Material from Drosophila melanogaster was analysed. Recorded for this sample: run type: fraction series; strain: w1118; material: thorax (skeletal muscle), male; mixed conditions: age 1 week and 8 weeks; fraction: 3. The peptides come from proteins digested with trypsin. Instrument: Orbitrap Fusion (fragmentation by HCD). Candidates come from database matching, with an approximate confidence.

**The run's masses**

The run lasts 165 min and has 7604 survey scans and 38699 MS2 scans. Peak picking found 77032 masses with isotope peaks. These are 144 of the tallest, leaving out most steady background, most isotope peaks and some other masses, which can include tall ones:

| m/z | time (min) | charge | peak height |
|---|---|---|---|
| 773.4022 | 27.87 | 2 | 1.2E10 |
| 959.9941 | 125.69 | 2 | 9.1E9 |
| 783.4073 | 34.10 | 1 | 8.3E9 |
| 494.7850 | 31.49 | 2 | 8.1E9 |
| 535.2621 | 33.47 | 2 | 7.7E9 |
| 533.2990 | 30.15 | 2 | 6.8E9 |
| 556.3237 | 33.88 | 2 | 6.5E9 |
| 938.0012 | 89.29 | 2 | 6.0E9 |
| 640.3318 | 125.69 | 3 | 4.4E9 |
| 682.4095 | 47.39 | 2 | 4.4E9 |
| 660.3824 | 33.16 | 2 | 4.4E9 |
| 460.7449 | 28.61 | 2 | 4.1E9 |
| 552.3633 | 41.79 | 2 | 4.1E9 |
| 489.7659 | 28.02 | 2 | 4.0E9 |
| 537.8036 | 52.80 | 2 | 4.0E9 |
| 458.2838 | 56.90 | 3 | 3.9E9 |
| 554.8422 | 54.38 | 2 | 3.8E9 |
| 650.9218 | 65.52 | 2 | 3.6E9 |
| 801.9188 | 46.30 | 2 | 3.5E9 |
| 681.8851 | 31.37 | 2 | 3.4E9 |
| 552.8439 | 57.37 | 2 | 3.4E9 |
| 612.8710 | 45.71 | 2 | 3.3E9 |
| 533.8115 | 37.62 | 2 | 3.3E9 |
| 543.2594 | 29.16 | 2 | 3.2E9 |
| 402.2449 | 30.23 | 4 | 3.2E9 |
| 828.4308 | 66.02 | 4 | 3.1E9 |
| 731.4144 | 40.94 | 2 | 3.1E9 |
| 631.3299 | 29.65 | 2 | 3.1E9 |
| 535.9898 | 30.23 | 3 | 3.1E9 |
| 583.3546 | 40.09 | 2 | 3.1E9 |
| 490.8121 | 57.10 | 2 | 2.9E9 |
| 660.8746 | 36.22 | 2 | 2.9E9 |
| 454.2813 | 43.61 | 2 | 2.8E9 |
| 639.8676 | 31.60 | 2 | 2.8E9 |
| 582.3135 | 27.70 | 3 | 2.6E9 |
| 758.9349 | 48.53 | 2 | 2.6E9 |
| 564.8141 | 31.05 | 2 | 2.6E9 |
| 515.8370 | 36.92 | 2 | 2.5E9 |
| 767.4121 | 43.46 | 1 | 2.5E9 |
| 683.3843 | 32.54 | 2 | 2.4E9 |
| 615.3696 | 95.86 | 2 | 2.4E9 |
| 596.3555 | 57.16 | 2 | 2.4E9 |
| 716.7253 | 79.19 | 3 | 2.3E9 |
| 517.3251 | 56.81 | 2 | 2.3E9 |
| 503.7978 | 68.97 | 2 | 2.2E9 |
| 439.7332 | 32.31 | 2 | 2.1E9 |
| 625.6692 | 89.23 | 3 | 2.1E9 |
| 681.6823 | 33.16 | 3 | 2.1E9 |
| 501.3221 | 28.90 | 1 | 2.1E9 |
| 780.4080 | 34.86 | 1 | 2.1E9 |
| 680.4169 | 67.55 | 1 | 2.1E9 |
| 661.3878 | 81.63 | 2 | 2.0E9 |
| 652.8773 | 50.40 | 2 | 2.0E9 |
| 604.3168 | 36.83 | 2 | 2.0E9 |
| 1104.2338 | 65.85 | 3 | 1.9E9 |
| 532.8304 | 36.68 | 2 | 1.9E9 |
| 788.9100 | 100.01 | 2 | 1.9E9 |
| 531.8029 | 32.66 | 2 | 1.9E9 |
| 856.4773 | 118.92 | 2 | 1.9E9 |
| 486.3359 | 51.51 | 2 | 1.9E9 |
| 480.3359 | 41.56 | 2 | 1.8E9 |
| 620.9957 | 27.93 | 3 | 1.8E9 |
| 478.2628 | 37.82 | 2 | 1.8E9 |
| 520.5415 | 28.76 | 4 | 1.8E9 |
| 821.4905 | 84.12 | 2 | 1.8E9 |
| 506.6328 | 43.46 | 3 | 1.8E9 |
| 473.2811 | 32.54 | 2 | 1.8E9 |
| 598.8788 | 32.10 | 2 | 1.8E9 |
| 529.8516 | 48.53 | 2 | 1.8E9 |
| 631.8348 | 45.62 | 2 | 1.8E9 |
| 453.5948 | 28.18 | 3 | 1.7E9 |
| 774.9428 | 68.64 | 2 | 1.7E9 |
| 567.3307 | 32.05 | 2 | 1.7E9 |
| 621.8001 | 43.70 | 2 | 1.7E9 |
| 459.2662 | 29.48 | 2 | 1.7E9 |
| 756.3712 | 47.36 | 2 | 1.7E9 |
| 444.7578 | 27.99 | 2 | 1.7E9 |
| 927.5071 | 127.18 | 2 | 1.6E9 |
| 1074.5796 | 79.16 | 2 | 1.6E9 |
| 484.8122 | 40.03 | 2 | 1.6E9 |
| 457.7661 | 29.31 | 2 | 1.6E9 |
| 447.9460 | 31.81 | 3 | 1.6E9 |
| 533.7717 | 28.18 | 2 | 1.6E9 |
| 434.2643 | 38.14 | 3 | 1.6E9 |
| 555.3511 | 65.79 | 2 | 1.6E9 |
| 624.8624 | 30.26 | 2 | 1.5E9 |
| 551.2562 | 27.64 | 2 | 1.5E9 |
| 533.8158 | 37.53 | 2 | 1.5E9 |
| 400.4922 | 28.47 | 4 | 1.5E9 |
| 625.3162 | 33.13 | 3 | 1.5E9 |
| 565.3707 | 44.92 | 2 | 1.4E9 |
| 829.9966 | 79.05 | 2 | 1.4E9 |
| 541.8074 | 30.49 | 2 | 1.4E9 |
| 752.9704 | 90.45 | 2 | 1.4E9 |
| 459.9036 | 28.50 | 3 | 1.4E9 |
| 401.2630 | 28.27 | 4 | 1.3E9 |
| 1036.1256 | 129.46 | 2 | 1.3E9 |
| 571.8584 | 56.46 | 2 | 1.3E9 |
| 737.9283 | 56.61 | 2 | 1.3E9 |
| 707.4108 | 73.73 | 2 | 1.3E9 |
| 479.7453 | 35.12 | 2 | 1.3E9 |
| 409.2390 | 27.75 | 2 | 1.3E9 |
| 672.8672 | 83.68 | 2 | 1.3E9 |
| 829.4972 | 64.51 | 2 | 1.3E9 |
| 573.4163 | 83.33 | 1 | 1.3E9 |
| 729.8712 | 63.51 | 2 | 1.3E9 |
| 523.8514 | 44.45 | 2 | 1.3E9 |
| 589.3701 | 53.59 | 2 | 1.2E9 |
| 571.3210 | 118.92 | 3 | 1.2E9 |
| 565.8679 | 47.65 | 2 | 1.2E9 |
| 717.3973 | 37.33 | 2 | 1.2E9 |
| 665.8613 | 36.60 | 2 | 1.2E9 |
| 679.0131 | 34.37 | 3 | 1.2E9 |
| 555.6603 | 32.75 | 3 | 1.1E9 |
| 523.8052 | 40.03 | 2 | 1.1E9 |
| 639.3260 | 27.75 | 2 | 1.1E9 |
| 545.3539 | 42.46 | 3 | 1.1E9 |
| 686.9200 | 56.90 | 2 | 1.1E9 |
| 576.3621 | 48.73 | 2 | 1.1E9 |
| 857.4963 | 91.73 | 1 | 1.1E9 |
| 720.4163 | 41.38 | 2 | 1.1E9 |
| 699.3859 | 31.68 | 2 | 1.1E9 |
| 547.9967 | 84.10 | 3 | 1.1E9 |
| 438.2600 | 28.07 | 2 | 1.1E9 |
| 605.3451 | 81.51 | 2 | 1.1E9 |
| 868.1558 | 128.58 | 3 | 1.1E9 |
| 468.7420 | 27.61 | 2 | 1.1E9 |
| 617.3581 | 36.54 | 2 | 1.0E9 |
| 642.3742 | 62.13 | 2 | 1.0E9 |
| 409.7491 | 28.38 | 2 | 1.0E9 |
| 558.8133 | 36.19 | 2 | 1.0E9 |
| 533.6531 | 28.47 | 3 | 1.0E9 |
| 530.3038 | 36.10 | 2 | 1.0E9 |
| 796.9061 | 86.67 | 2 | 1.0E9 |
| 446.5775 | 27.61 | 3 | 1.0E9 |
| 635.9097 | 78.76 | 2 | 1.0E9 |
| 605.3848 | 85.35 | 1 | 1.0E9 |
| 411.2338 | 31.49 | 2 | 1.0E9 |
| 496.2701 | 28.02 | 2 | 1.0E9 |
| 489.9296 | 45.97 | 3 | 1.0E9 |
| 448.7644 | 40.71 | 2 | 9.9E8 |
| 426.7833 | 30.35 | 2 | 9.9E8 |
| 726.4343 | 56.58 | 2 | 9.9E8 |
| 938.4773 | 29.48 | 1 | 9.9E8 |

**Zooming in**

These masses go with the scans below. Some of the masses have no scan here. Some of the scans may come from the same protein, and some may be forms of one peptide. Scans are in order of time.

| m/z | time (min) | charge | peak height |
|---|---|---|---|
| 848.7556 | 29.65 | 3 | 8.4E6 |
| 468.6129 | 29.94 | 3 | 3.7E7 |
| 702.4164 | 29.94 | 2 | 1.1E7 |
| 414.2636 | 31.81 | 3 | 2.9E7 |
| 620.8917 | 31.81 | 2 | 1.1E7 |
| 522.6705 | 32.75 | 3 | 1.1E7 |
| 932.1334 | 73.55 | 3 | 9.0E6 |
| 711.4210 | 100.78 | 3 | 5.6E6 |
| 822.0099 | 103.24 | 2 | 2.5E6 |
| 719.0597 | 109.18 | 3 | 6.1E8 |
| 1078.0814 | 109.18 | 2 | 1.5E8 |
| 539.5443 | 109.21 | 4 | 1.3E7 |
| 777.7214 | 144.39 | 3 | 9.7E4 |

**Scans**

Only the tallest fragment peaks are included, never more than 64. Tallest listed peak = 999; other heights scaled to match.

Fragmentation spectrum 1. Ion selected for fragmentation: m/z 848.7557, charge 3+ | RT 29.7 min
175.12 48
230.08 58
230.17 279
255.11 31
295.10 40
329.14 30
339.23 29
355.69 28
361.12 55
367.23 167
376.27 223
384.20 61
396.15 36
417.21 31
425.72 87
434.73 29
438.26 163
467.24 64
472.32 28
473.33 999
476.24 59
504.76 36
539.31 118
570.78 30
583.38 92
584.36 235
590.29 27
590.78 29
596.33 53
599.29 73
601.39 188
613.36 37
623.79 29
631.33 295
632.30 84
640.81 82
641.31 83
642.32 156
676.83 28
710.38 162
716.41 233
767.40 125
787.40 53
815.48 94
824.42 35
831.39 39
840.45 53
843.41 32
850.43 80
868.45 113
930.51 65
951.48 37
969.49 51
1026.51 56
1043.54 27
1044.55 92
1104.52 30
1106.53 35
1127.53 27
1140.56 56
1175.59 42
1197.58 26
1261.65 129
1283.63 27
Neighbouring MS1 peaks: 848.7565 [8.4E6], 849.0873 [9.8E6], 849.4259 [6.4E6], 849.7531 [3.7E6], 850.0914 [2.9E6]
Labelled peaks: 230.08 -> int ND | 230.17 -> intact tag | 329.14 -> int NDV | 339.23 -> a1 | 355.69 -> b5(2+) | 361.12 -> int MND | 367.23 -> b1 | 376.27 -> y1 | 384.20 -> b6(2+) | 425.72 -> b7-18(2+) | 434.73 -> b7(2+) | 438.26 -> b2 | 473.33 -> y2 | 476.24 -> b8-18(2+) | 504.76 -> b9-18(2+) | 539.31 -> b3 | 570.78 -> b10(2+) | 583.38 -> y3-18 | 584.36 -> y3-17 | 590.29 -> b11-18(2+) | 590.78 -> b11-17(2+) | 596.33 -> b4 | 599.29 -> b11(2+) | 601.39 -> y3 | 640.81 -> b12-18(2+) | 641.31 -> b12-18(2+) 13C | 710.38 -> b5 | 716.41 -> y4 | 767.40 -> b6 | 815.48 -> y5 | 840.45 -> a7 | 850.43 -> b7-18 | 868.45 -> b7 | 930.51 -> y6 | 951.48 -> b8-18 | 969.49 -> b8 | 1026.51 -> b9 | 1044.55 -> y7 | 1140.56 -> b10 | 1175.59 -> y8 | 1197.58 -> b11
Leading candidate: [TMT6plex]-HATGNGTTGNGTAMNDVDQPK[TMT6plex]
Assignment confidence: very high
Runners-up: nothing close
From: Lipid storage droplets surface-binding protein 2 (Lsd-2, Q9VXY7)

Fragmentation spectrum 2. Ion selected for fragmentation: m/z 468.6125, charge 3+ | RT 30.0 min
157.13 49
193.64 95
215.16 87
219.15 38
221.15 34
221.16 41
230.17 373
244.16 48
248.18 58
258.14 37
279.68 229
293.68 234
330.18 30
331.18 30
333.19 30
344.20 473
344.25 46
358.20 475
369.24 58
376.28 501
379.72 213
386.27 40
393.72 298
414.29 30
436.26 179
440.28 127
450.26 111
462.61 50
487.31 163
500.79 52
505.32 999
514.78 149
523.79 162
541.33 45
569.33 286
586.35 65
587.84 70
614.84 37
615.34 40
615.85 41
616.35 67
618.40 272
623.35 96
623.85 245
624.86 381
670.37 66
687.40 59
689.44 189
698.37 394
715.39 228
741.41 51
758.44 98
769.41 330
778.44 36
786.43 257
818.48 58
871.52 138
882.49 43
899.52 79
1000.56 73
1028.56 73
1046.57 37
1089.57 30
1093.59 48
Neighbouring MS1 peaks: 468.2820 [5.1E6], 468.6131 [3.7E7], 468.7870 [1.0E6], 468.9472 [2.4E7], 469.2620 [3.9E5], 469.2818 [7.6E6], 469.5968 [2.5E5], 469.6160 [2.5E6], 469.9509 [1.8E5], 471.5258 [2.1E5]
Labelled peaks: 193.64 -> b1(2+) | 230.17 -> intact tag | 244.16 -> y2-18(2+) | 293.68 -> b3(2+) | 358.20 -> b4(2+) | 376.28 -> y1 | 386.27 -> b1 | 393.72 -> b5(2+) | 440.28 -> b2-17 | 450.26 -> b6(2+) | 462.61 -> parent-18(3+) | 487.31 -> y2-18 | 505.32 -> y2 | 514.78 -> b7(2+) | 569.33 -> b3-17 | 586.35 -> b3 | 618.40 -> y3 | 687.40 -> a4 | 689.44 -> y4 | 698.37 -> b4-17 | 715.39 -> b4 | 758.44 -> a5 | 769.41 -> b5-17 | 786.43 -> b5 | 818.48 -> y5 | 871.52 -> a6 | 882.49 -> b6-17 | 899.52 -> b6 | 1000.56 -> a7 | 1028.56 -> b7
Leading candidate: [TMT6plex]-RAEEAIEK[TMT6plex]
Assignment confidence: very high
Runners-up: nothing close
From: RE28913p (anon2A5, Q9VES8)

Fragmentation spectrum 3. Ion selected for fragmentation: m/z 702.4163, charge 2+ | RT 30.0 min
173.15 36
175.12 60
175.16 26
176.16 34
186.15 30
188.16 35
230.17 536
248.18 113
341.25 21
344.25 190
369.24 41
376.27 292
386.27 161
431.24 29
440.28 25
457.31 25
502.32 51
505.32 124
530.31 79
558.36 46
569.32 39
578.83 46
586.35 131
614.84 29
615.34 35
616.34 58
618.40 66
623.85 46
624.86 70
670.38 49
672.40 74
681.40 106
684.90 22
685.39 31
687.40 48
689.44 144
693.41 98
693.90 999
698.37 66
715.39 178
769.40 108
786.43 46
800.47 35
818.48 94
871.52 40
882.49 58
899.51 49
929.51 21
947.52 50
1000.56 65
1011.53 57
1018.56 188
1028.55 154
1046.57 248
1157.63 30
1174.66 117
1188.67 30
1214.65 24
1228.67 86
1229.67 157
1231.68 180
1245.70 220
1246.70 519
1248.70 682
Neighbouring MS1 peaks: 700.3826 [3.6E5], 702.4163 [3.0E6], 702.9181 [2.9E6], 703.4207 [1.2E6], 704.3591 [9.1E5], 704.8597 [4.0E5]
Same neutral mass as scan 2, in a different charge state and at about the same time. Recurring here: scan 2's b5, b6, b7, y1, y2, y3, y4 and y5.
Labelled peaks: 230.17 -> intact tag | 376.27 -> y1 | 386.27 -> b1 | 440.28 -> b2-17 | 457.31 -> b2 | 505.32 -> y2 | 558.36 -> a3 | 569.32 -> b3-17 | 586.35 -> b3 | 618.40 -> y3 | 687.40 -> a4 | 689.44 -> y4 | 693.41 -> parent-18(2+) | 693.90 -> parent-17(2+) | 698.37 -> b4-17 | 715.39 -> b4 | 769.40 -> b5-17 | 786.43 -> b5 | 800.47 -> y5-18 | 818.48 -> y5 | 871.52 -> a6 | 882.49 -> b6-17 | 899.51 -> b6 | 929.51 -> y6-18 | 947.52 -> y6 | 1000.56 -> a7 | 1011.53 -> b7-17 | 1018.56 -> y7 | 1028.55 -> b7
Leading candidate: [TMT6plex]-RAEEAIEK[TMT6plex]
Assignment confidence: very high
Runners-up: nothing close
From: RE28913p (anon2A5, Q9VES8)

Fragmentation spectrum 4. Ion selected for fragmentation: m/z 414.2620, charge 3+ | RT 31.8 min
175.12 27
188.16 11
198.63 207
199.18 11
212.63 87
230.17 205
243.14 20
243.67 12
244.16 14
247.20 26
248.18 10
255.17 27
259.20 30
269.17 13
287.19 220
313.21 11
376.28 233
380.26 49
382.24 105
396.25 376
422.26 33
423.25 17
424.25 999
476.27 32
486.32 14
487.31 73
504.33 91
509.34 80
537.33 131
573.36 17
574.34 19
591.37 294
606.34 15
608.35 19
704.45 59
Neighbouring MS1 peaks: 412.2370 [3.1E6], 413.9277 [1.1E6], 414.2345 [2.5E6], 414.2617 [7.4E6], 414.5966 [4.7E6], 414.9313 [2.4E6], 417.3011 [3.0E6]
Labelled peaks: 212.63 -> b2(2+) | 230.17 -> intact tag | 244.16 -> y2-17(2+) | 259.20 -> a1 | 269.17 -> b3(2+) | 287.19 -> b1 | 376.28 -> y1 | 396.25 -> a2 | 424.25 -> b2 | 486.32 -> y2-18 | 487.31 -> y2-17 | 504.33 -> y2 | 509.34 -> a3 | 537.33 -> b3 | 573.36 -> y3-18 | 574.34 -> y3-17 | 591.37 -> y3 | 704.45 -> y4
Leading candidate: [TMT6plex]-GHILSQK[TMT6plex]
Assignment confidence: very high
Runners-up: nothing close
From: Transmembrane emp24 domain-containing protein bai (bai, Q8SXY6)

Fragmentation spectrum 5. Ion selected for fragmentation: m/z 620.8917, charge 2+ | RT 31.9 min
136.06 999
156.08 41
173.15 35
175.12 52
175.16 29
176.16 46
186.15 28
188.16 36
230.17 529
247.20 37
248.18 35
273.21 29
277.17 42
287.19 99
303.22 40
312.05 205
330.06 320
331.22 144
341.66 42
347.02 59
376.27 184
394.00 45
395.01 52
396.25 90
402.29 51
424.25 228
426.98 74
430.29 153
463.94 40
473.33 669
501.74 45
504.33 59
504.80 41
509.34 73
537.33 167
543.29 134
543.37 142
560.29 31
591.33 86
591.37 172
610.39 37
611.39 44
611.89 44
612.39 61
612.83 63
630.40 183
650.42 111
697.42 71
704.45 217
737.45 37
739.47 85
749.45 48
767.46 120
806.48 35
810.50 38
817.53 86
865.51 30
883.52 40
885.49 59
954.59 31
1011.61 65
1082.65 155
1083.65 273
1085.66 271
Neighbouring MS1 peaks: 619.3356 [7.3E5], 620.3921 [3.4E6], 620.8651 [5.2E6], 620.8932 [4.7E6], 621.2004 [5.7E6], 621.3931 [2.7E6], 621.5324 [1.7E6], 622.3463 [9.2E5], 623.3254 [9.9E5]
The same neutral mass as scan 4, at another charge and at about the same time. Shared peaks include scan 4's b1, b2, b3, y1, y2, y3 and y4.
Labelled peaks: 230.17 -> intact tag | 287.19 -> b1 | 376.27 -> y1 | 396.25 -> a2 | 424.25 -> b2 | 504.33 -> y2 | 509.34 -> a3 | 537.33 -> b3 | 591.37 -> y3 | 611.89 -> parent-18(2+) | 612.39 -> parent-18(2+) 13C | 650.42 -> b4 | 704.45 -> y4 | 737.45 -> b5 | 817.53 -> y5 | 865.51 -> b6 | 954.59 -> y6
Leading candidate: [TMT6plex]-GHILSQK[TMT6plex]
Assignment confidence: very high
Runners-up: nothing close
From: Transmembrane emp24 domain-containing protein bai (bai, Q8SXY6)

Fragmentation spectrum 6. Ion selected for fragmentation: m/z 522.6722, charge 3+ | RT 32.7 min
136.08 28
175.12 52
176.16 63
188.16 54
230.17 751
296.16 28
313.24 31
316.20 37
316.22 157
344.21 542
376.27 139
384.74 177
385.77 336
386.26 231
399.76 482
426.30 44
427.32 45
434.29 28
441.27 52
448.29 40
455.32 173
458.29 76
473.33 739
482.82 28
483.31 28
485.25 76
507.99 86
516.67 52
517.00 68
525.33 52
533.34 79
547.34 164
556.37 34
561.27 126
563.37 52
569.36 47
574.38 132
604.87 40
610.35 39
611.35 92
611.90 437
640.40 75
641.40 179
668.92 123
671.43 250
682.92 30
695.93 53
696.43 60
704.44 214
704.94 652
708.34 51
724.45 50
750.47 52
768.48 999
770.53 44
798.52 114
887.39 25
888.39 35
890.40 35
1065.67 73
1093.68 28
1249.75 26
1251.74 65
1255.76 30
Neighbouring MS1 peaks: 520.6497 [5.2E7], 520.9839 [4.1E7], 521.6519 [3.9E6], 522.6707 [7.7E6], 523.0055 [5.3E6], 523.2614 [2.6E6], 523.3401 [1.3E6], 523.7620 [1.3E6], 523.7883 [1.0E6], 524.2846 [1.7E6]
Labelled peaks: 230.17 -> intact tag | 296.16 -> int PPT | 316.22 -> a1 | 344.21 -> b1 | 376.27 -> y1 | 384.74 -> y5(2+) | 399.76 -> b3(2+) | 441.27 -> b2 | 448.29 -> b4(2+) | 455.32 -> y2-18 | 473.33 -> y2 | 516.67 -> parent-18(3+) | 517.00 -> parent-17(3+) | 547.34 -> b6(2+) | 556.37 -> y3-18 | 563.37 -> y6(2+) | 574.38 -> y3 | 611.90 -> y7(2+) | 671.43 -> y4 | 750.47 -> y5-18 | 768.48 -> y5 | 770.53 -> a3 | 798.52 -> b3 | 1093.68 -> b6
Leading candidate: [TMT6plex]-NPK[TMT6plex]PPTPK[TMT6plex]
Assignment confidence: very high
Runners-up: nothing close
From: Tropomyosin-1, isoforms 33/34 (Tm1, P49455)

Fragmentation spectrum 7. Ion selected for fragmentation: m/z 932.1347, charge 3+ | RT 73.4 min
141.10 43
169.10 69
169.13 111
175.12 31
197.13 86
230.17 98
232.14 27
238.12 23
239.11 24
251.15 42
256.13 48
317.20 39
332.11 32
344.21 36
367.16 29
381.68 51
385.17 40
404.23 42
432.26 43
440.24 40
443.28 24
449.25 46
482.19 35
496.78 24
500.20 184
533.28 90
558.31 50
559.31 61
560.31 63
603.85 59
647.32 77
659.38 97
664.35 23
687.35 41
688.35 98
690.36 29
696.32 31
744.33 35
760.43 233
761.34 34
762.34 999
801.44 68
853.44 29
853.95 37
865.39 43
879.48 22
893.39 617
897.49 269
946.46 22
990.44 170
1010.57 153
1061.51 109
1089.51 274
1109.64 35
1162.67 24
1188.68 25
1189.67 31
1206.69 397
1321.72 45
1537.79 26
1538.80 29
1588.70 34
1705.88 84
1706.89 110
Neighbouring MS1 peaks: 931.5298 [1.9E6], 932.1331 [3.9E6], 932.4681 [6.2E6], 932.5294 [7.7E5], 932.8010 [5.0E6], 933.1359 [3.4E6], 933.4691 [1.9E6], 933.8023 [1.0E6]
Labelled peaks: 141.10 -> int PA-28 | 169.10 -> int PA | 169.13 -> int PV-28 | 175.12 -> y1 | 197.13 -> int PV | 230.17 -> intact tag | 232.14 -> y2 | 238.12 -> int PAS-18 | 239.11 -> int HT | 251.15 -> int LH | 256.13 -> int PAS | 317.20 -> b1 | 332.11 -> int SED | 385.17 -> int PASE | 404.23 -> b2 | 432.26 -> y4 | 440.24 -> y8-18(2+) | 449.25 -> y8(2+) | 496.78 -> y9-18(2+) | 500.20 -> int PASED | 533.28 -> b3 | 560.31 -> y5 | 603.85 -> y11(2+) | 647.32 -> b4 | 659.38 -> y6 | 744.33 -> b5-18 | 760.43 -> y7 | 762.34 -> b5 | 853.44 -> y16(2+) | 853.95 -> y16(2+) 13C | 865.39 -> a6 | 879.48 -> y8-18 | 893.39 -> b6 | 897.49 -> y8 | 990.44 -> b7 | 1010.57 -> y9 | 1061.51 -> a8 | 1089.51 -> b8 | 1109.64 -> y10 | 1188.68 -> y11-18 | 1189.67 -> y11-17 | 1206.69 -> y11 | 1321.72 -> y12 | 1537.79 -> y14 | 1538.80 -> y14 13C | 1588.70 -> b13 | 1705.88 -> y16 | 1706.89 -> y16 13C
Leading candidate: [TMT6plex]-SSENDMPVPASEDPVLHTVQTVGR
Assignment confidence: very high
Runners-up: nothing close
From: Lipid storage droplets surface-binding protein 2 (Lsd-2, Q9VXY7)

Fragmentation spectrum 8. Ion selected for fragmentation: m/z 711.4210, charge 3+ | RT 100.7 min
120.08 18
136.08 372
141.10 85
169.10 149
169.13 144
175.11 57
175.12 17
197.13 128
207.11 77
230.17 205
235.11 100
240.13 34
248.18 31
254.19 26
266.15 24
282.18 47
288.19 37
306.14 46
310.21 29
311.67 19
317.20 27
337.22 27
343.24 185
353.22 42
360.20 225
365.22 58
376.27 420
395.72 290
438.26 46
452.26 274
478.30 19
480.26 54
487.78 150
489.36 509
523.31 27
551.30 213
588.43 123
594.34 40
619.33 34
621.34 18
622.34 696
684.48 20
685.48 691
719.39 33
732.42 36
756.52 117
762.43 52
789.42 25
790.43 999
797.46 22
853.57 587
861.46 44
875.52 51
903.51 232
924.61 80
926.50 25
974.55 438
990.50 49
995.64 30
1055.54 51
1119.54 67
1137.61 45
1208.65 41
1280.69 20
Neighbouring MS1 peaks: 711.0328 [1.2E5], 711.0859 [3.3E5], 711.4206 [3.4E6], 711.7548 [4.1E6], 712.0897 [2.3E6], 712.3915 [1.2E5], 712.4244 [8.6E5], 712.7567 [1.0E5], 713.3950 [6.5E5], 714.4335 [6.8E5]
Labelled peaks: 136.08 -> Imm-Y | 141.10 -> int AP-28 | 169.10 -> int AP | 169.13 -> int PV-28 | 197.13 -> int PV | 207.11 -> int YA-28 | 230.17 -> intact tag | 235.11 -> int YA | 240.13 -> int AAP | 266.15 -> int PAP | 282.18 -> int PAI | 306.14 -> int YAA | 310.21 -> int PVI | 317.20 -> b1 | 343.24 -> y4(2+) | 353.22 -> int APAI | 365.22 -> int PAPV | 376.27 -> y1 | 478.30 -> int PAPVI | 480.26 -> b2 | 489.36 -> y2 | 523.31 -> a3 | 551.30 -> b3 | 588.43 -> y3 | 594.34 -> a4 | 622.34 -> b4 | 685.48 -> y4 | 719.39 -> b5 | 756.52 -> y5 | 762.43 -> a6 | 790.43 -> b6 | 853.57 -> y6 | 875.52 -> a7 | 903.51 -> b7 | 924.61 -> y7 | 974.55 -> b8 | 995.64 -> y8 | 1137.61 -> b9 | 1208.65 -> b10
Leading candidate: [TMT6plex]-SYAAPAIAYAAPAPVIK[TMT6plex]
Assignment confidence: very high
Runners-up: nothing close
From: Cuticle protein 16.5-like (CG13504, Q9W287)

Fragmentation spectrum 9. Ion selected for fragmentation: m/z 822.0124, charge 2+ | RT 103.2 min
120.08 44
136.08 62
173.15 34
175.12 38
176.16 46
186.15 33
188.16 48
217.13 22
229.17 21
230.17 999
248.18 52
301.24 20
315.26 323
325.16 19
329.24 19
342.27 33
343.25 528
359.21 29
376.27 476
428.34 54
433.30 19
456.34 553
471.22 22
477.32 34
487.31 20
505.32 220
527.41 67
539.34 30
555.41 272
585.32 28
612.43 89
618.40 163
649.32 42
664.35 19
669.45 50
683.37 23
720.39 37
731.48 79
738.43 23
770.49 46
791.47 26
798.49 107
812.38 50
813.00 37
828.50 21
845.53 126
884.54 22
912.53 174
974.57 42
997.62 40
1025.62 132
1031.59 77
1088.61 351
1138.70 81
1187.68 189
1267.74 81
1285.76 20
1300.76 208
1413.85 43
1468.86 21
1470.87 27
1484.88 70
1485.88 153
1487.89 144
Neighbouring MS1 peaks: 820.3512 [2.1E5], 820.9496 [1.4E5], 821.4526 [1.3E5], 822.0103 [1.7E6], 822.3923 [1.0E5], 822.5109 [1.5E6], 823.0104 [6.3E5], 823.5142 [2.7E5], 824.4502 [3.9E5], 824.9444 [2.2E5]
Labelled peaks: 230.17 -> intact tag | 315.26 -> a1 | 343.25 -> b1 | 376.27 -> y1 | 428.34 -> a2 | 456.34 -> b2 | 487.31 -> y2-18 | 505.32 -> y2 | 527.41 -> a3 | 555.41 -> b3 | 612.43 -> b4 | 618.40 -> y3 | 669.45 -> b5 | 731.48 -> y4 | 770.49 -> a6 | 798.49 -> b6 | 813.00 -> parent-18(2+) | 828.50 -> y5-17 | 845.53 -> y5 | 884.54 -> a7 | 912.53 -> b7 | 974.57 -> y6 | 997.62 -> a8 | 1025.62 -> b8 | 1031.59 -> y7 | 1088.61 -> y8 | 1138.70 -> b9 | 1187.68 -> y9 | 1267.74 -> b10 | 1300.76 -> y10
Leading candidate: [TMT6plex]-ILVGGENLLEK[TMT6plex]
Assignment confidence: very high
Runners-up: nothing close
From: Kinesin-like protein (Klp64D, Q9VRK9)

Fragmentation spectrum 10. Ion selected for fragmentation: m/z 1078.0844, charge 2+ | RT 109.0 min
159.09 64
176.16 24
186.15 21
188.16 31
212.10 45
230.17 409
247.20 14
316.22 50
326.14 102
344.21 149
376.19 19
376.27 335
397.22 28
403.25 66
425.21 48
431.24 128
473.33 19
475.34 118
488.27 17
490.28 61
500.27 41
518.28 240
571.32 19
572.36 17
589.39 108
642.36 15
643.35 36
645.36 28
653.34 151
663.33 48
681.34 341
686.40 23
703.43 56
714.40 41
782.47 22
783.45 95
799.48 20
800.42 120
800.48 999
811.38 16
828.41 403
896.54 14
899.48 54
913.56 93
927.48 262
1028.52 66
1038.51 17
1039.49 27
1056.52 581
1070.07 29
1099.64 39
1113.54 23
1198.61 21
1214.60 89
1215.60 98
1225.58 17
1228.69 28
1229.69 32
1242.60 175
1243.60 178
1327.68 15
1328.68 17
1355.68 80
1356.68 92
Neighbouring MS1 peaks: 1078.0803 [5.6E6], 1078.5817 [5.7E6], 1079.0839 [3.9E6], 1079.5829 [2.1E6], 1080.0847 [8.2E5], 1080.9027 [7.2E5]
Labelled peaks: 159.09 -> Imm-W | 212.10 -> int PN | 230.17 -> intact tag | 316.22 -> a1 | 326.14 -> int PNN | 344.21 -> b1 | 376.19 -> int FVE | 376.27 -> y1 | 403.25 -> a2 | 425.21 -> int PNNV | 431.24 -> b2 | 475.34 -> y2 | 490.28 -> a3 | 500.27 -> b3-18 | 518.28 -> b3 | 572.36 -> y3-17 | 589.39 -> y3 | 653.34 -> a4 | 663.33 -> b4-18 | 681.34 -> b4 | 686.40 -> y4-17 | 703.43 -> y4 | 783.45 -> y5-17 | 800.48 -> y5 | 811.38 -> b5-17 | 828.41 -> b5 | 896.54 -> y6-17 | 899.48 -> a6 | 913.56 -> y6 | 927.48 -> b6 | 1028.52 -> a7 | 1038.51 -> b7-18 | 1039.49 -> b7-17 | 1056.52 -> b7 | 1099.64 -> y7 | 1214.60 -> a8 | 1215.60 -> a8 13C | 1228.69 -> y8 | 1229.69 -> y8 13C | 1242.60 -> b8 | 1243.60 -> b8 13C | 1327.68 -> a9 | 1328.68 -> a9 13C | 1355.68 -> b9 | 1356.68 -> b9 13C
Leading candidate: [TMT6plex]-NSSYFVEWIPNNVK[TMT6plex]
Assignment confidence: very high
Runners-up: nothing close
From: Tubulin beta-1 chain (betaTub56D, Q24560) (or a close relative)

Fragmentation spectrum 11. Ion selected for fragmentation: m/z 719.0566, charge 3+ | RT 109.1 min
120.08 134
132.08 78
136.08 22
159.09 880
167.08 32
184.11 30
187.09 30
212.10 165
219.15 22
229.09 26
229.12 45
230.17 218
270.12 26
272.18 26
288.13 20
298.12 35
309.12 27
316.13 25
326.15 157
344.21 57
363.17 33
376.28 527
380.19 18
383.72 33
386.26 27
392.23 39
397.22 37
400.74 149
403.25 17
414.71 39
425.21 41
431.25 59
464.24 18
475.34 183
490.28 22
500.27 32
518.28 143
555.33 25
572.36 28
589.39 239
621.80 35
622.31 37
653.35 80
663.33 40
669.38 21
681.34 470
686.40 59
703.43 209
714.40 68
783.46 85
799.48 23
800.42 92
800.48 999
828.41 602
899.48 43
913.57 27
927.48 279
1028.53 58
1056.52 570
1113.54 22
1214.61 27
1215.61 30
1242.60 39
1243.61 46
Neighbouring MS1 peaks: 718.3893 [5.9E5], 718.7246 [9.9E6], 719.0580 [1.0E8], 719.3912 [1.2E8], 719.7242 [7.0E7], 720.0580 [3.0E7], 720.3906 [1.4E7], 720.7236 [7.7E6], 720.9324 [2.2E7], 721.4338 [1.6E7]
Same neutral mass as scan 10, in a different charge state and at about the same time. Recurring here: scan 10's b7, b8, y1, y2, y3, y4, y5 and y6.
Labelled peaks: 120.08 -> Imm-F | 136.08 -> Imm-Y | 159.09 -> Imm-W | 184.11 -> int PN-28 | 212.10 -> int PN | 229.09 -> int NN | 229.12 -> int VE | 230.17 -> intact tag | 288.13 -> int EW-28 | 298.12 -> int EW-18 | 316.13 -> int EW | 326.15 -> int PNN | 344.21 -> b1 | 376.28 -> y1 | 392.23 -> y5-17(2+) | 400.74 -> y5(2+) | 403.25 -> a2 | 425.21 -> int PNNV | 431.25 -> b2 | 475.34 -> y2 | 490.28 -> a3 | 500.27 -> b3-18 | 518.28 -> b3 | 572.36 -> y3-17 | 589.39 -> y3 | 653.35 -> a4 | 663.33 -> b4-18 | 681.34 -> b4 | 686.40 -> y4-17 | 703.43 -> y4 | 783.46 -> y5-17 | 800.48 -> y5 | 828.41 -> b5 | 899.48 -> a6 | 913.57 -> y6 | 927.48 -> b6 | 1028.53 -> a7 | 1056.52 -> b7 | 1214.61 -> a8 | 1215.61 -> a8 13C | 1242.60 -> b8 | 1243.61 -> b8 13C
Leading candidate: [TMT6plex]-NSSYFVEWIPNNVK[TMT6plex]
Assignment confidence: very high
Runners-up: nothing close
From: Tubulin beta-1 chain (betaTub56D, Q24560) (or a close relative)

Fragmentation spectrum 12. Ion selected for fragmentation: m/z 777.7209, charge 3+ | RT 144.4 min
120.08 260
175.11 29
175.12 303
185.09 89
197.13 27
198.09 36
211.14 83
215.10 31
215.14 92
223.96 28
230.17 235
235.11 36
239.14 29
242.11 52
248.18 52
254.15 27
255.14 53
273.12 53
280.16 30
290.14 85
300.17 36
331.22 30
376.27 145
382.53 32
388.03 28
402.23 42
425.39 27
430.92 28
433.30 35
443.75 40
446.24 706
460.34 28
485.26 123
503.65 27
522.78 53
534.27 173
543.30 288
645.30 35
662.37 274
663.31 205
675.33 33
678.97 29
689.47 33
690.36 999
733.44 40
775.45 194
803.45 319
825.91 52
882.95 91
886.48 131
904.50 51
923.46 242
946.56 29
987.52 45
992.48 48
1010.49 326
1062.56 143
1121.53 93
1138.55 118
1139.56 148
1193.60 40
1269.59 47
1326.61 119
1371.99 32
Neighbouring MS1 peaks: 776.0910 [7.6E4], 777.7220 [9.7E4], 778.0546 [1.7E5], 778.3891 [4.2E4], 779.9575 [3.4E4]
Labelled peaks: 120.08 -> Imm-F | 175.12 -> y1 | 197.13 -> int IT-18 | 215.14 -> int IT | 230.17 -> intact tag | 235.11 -> int SF | 273.12 -> y2-17 | 290.14 -> y2 | 331.22 -> b1 | 446.24 -> b2 | 534.27 -> y4 | 543.30 -> b3 | 645.30 -> y5-18 | 662.37 -> a4 | 663.31 -> y5 | 690.36 -> b4 | 775.45 -> a5 | 803.45 -> b5 | 886.48 -> b6-18 | 904.50 -> b6 | 923.46 -> y7 | 992.48 -> y8-18 | 1010.49 -> y8 | 1062.56 -> b8 | 1121.53 -> y9-17 | 1138.55 -> y9 | 1139.56 -> y9 13C | 1193.60 -> b9 | 1269.59 -> y10 | 1326.61 -> y11
Leading candidate: [TMT6plex]-TDPFITTGMQSFIEMLDR
Assignment confidence: very high
Runners-up: nothing close
From: RE66124p (CG13657, Q8SZQ8)

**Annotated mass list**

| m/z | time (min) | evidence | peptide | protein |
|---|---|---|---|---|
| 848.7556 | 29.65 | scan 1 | [TMT6plex]-HATGNGTTGNGTAMNDVDQPK[TMT6plex] | Lsd-2 |
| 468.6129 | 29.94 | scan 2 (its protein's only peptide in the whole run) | [TMT6plex]-RAEEAIEK[TMT6plex] | anon2A5 (rests on one peptide) |
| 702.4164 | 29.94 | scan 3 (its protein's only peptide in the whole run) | [TMT6plex]-RAEEAIEK[TMT6plex] | anon2A5 (rests on one peptide) |
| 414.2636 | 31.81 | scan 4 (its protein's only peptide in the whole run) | [TMT6plex]-GHILSQK[TMT6plex] | bai (rests on one peptide) |
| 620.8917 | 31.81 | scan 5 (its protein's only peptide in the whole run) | [TMT6plex]-GHILSQK[TMT6plex] | bai (rests on one peptide) |
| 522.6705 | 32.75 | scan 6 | [TMT6plex]-NPK[TMT6plex]PPTPK[TMT6plex] | Tm1 |
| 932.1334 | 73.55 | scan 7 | [TMT6plex]-SSENDMPVPASEDPVLHTVQTVGR | Lsd-2 |
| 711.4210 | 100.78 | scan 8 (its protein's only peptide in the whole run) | [TMT6plex]-SYAAPAIAYAAPAPVIK[TMT6plex] | Cuticle protein 16.5-like (Q9W287) (rests on one peptide) |
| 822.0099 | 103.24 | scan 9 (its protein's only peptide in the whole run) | [TMT6plex]-ILVGGENLLEK[TMT6plex] | Klp64D (rests on one peptide) |
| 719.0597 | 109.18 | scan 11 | [TMT6plex]-NSSYFVEWIPNNVK[TMT6plex] | betaTub56D (or a close relative) |
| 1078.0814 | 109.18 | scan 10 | [TMT6plex]-NSSYFVEWIPNNVK[TMT6plex] | betaTub56D (or a close relative) |
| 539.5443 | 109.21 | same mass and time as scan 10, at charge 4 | [TMT6plex]-NSSYFVEWIPNNVK[TMT6plex] | betaTub56D (or a close relative) |
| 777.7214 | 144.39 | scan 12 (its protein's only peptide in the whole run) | [TMT6plex]-TDPFITTGMQSFIEMLDR | RE66124p (Q8SZQ8) (rests on one peptide) |

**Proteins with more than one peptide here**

- Scans 1 and 7: 2 peptides of Lipid storage droplets surface-binding protein 2 (Lsd-2, Q9VXY7). These scans cover residues 8-28 and 223-246 of its 352 residues.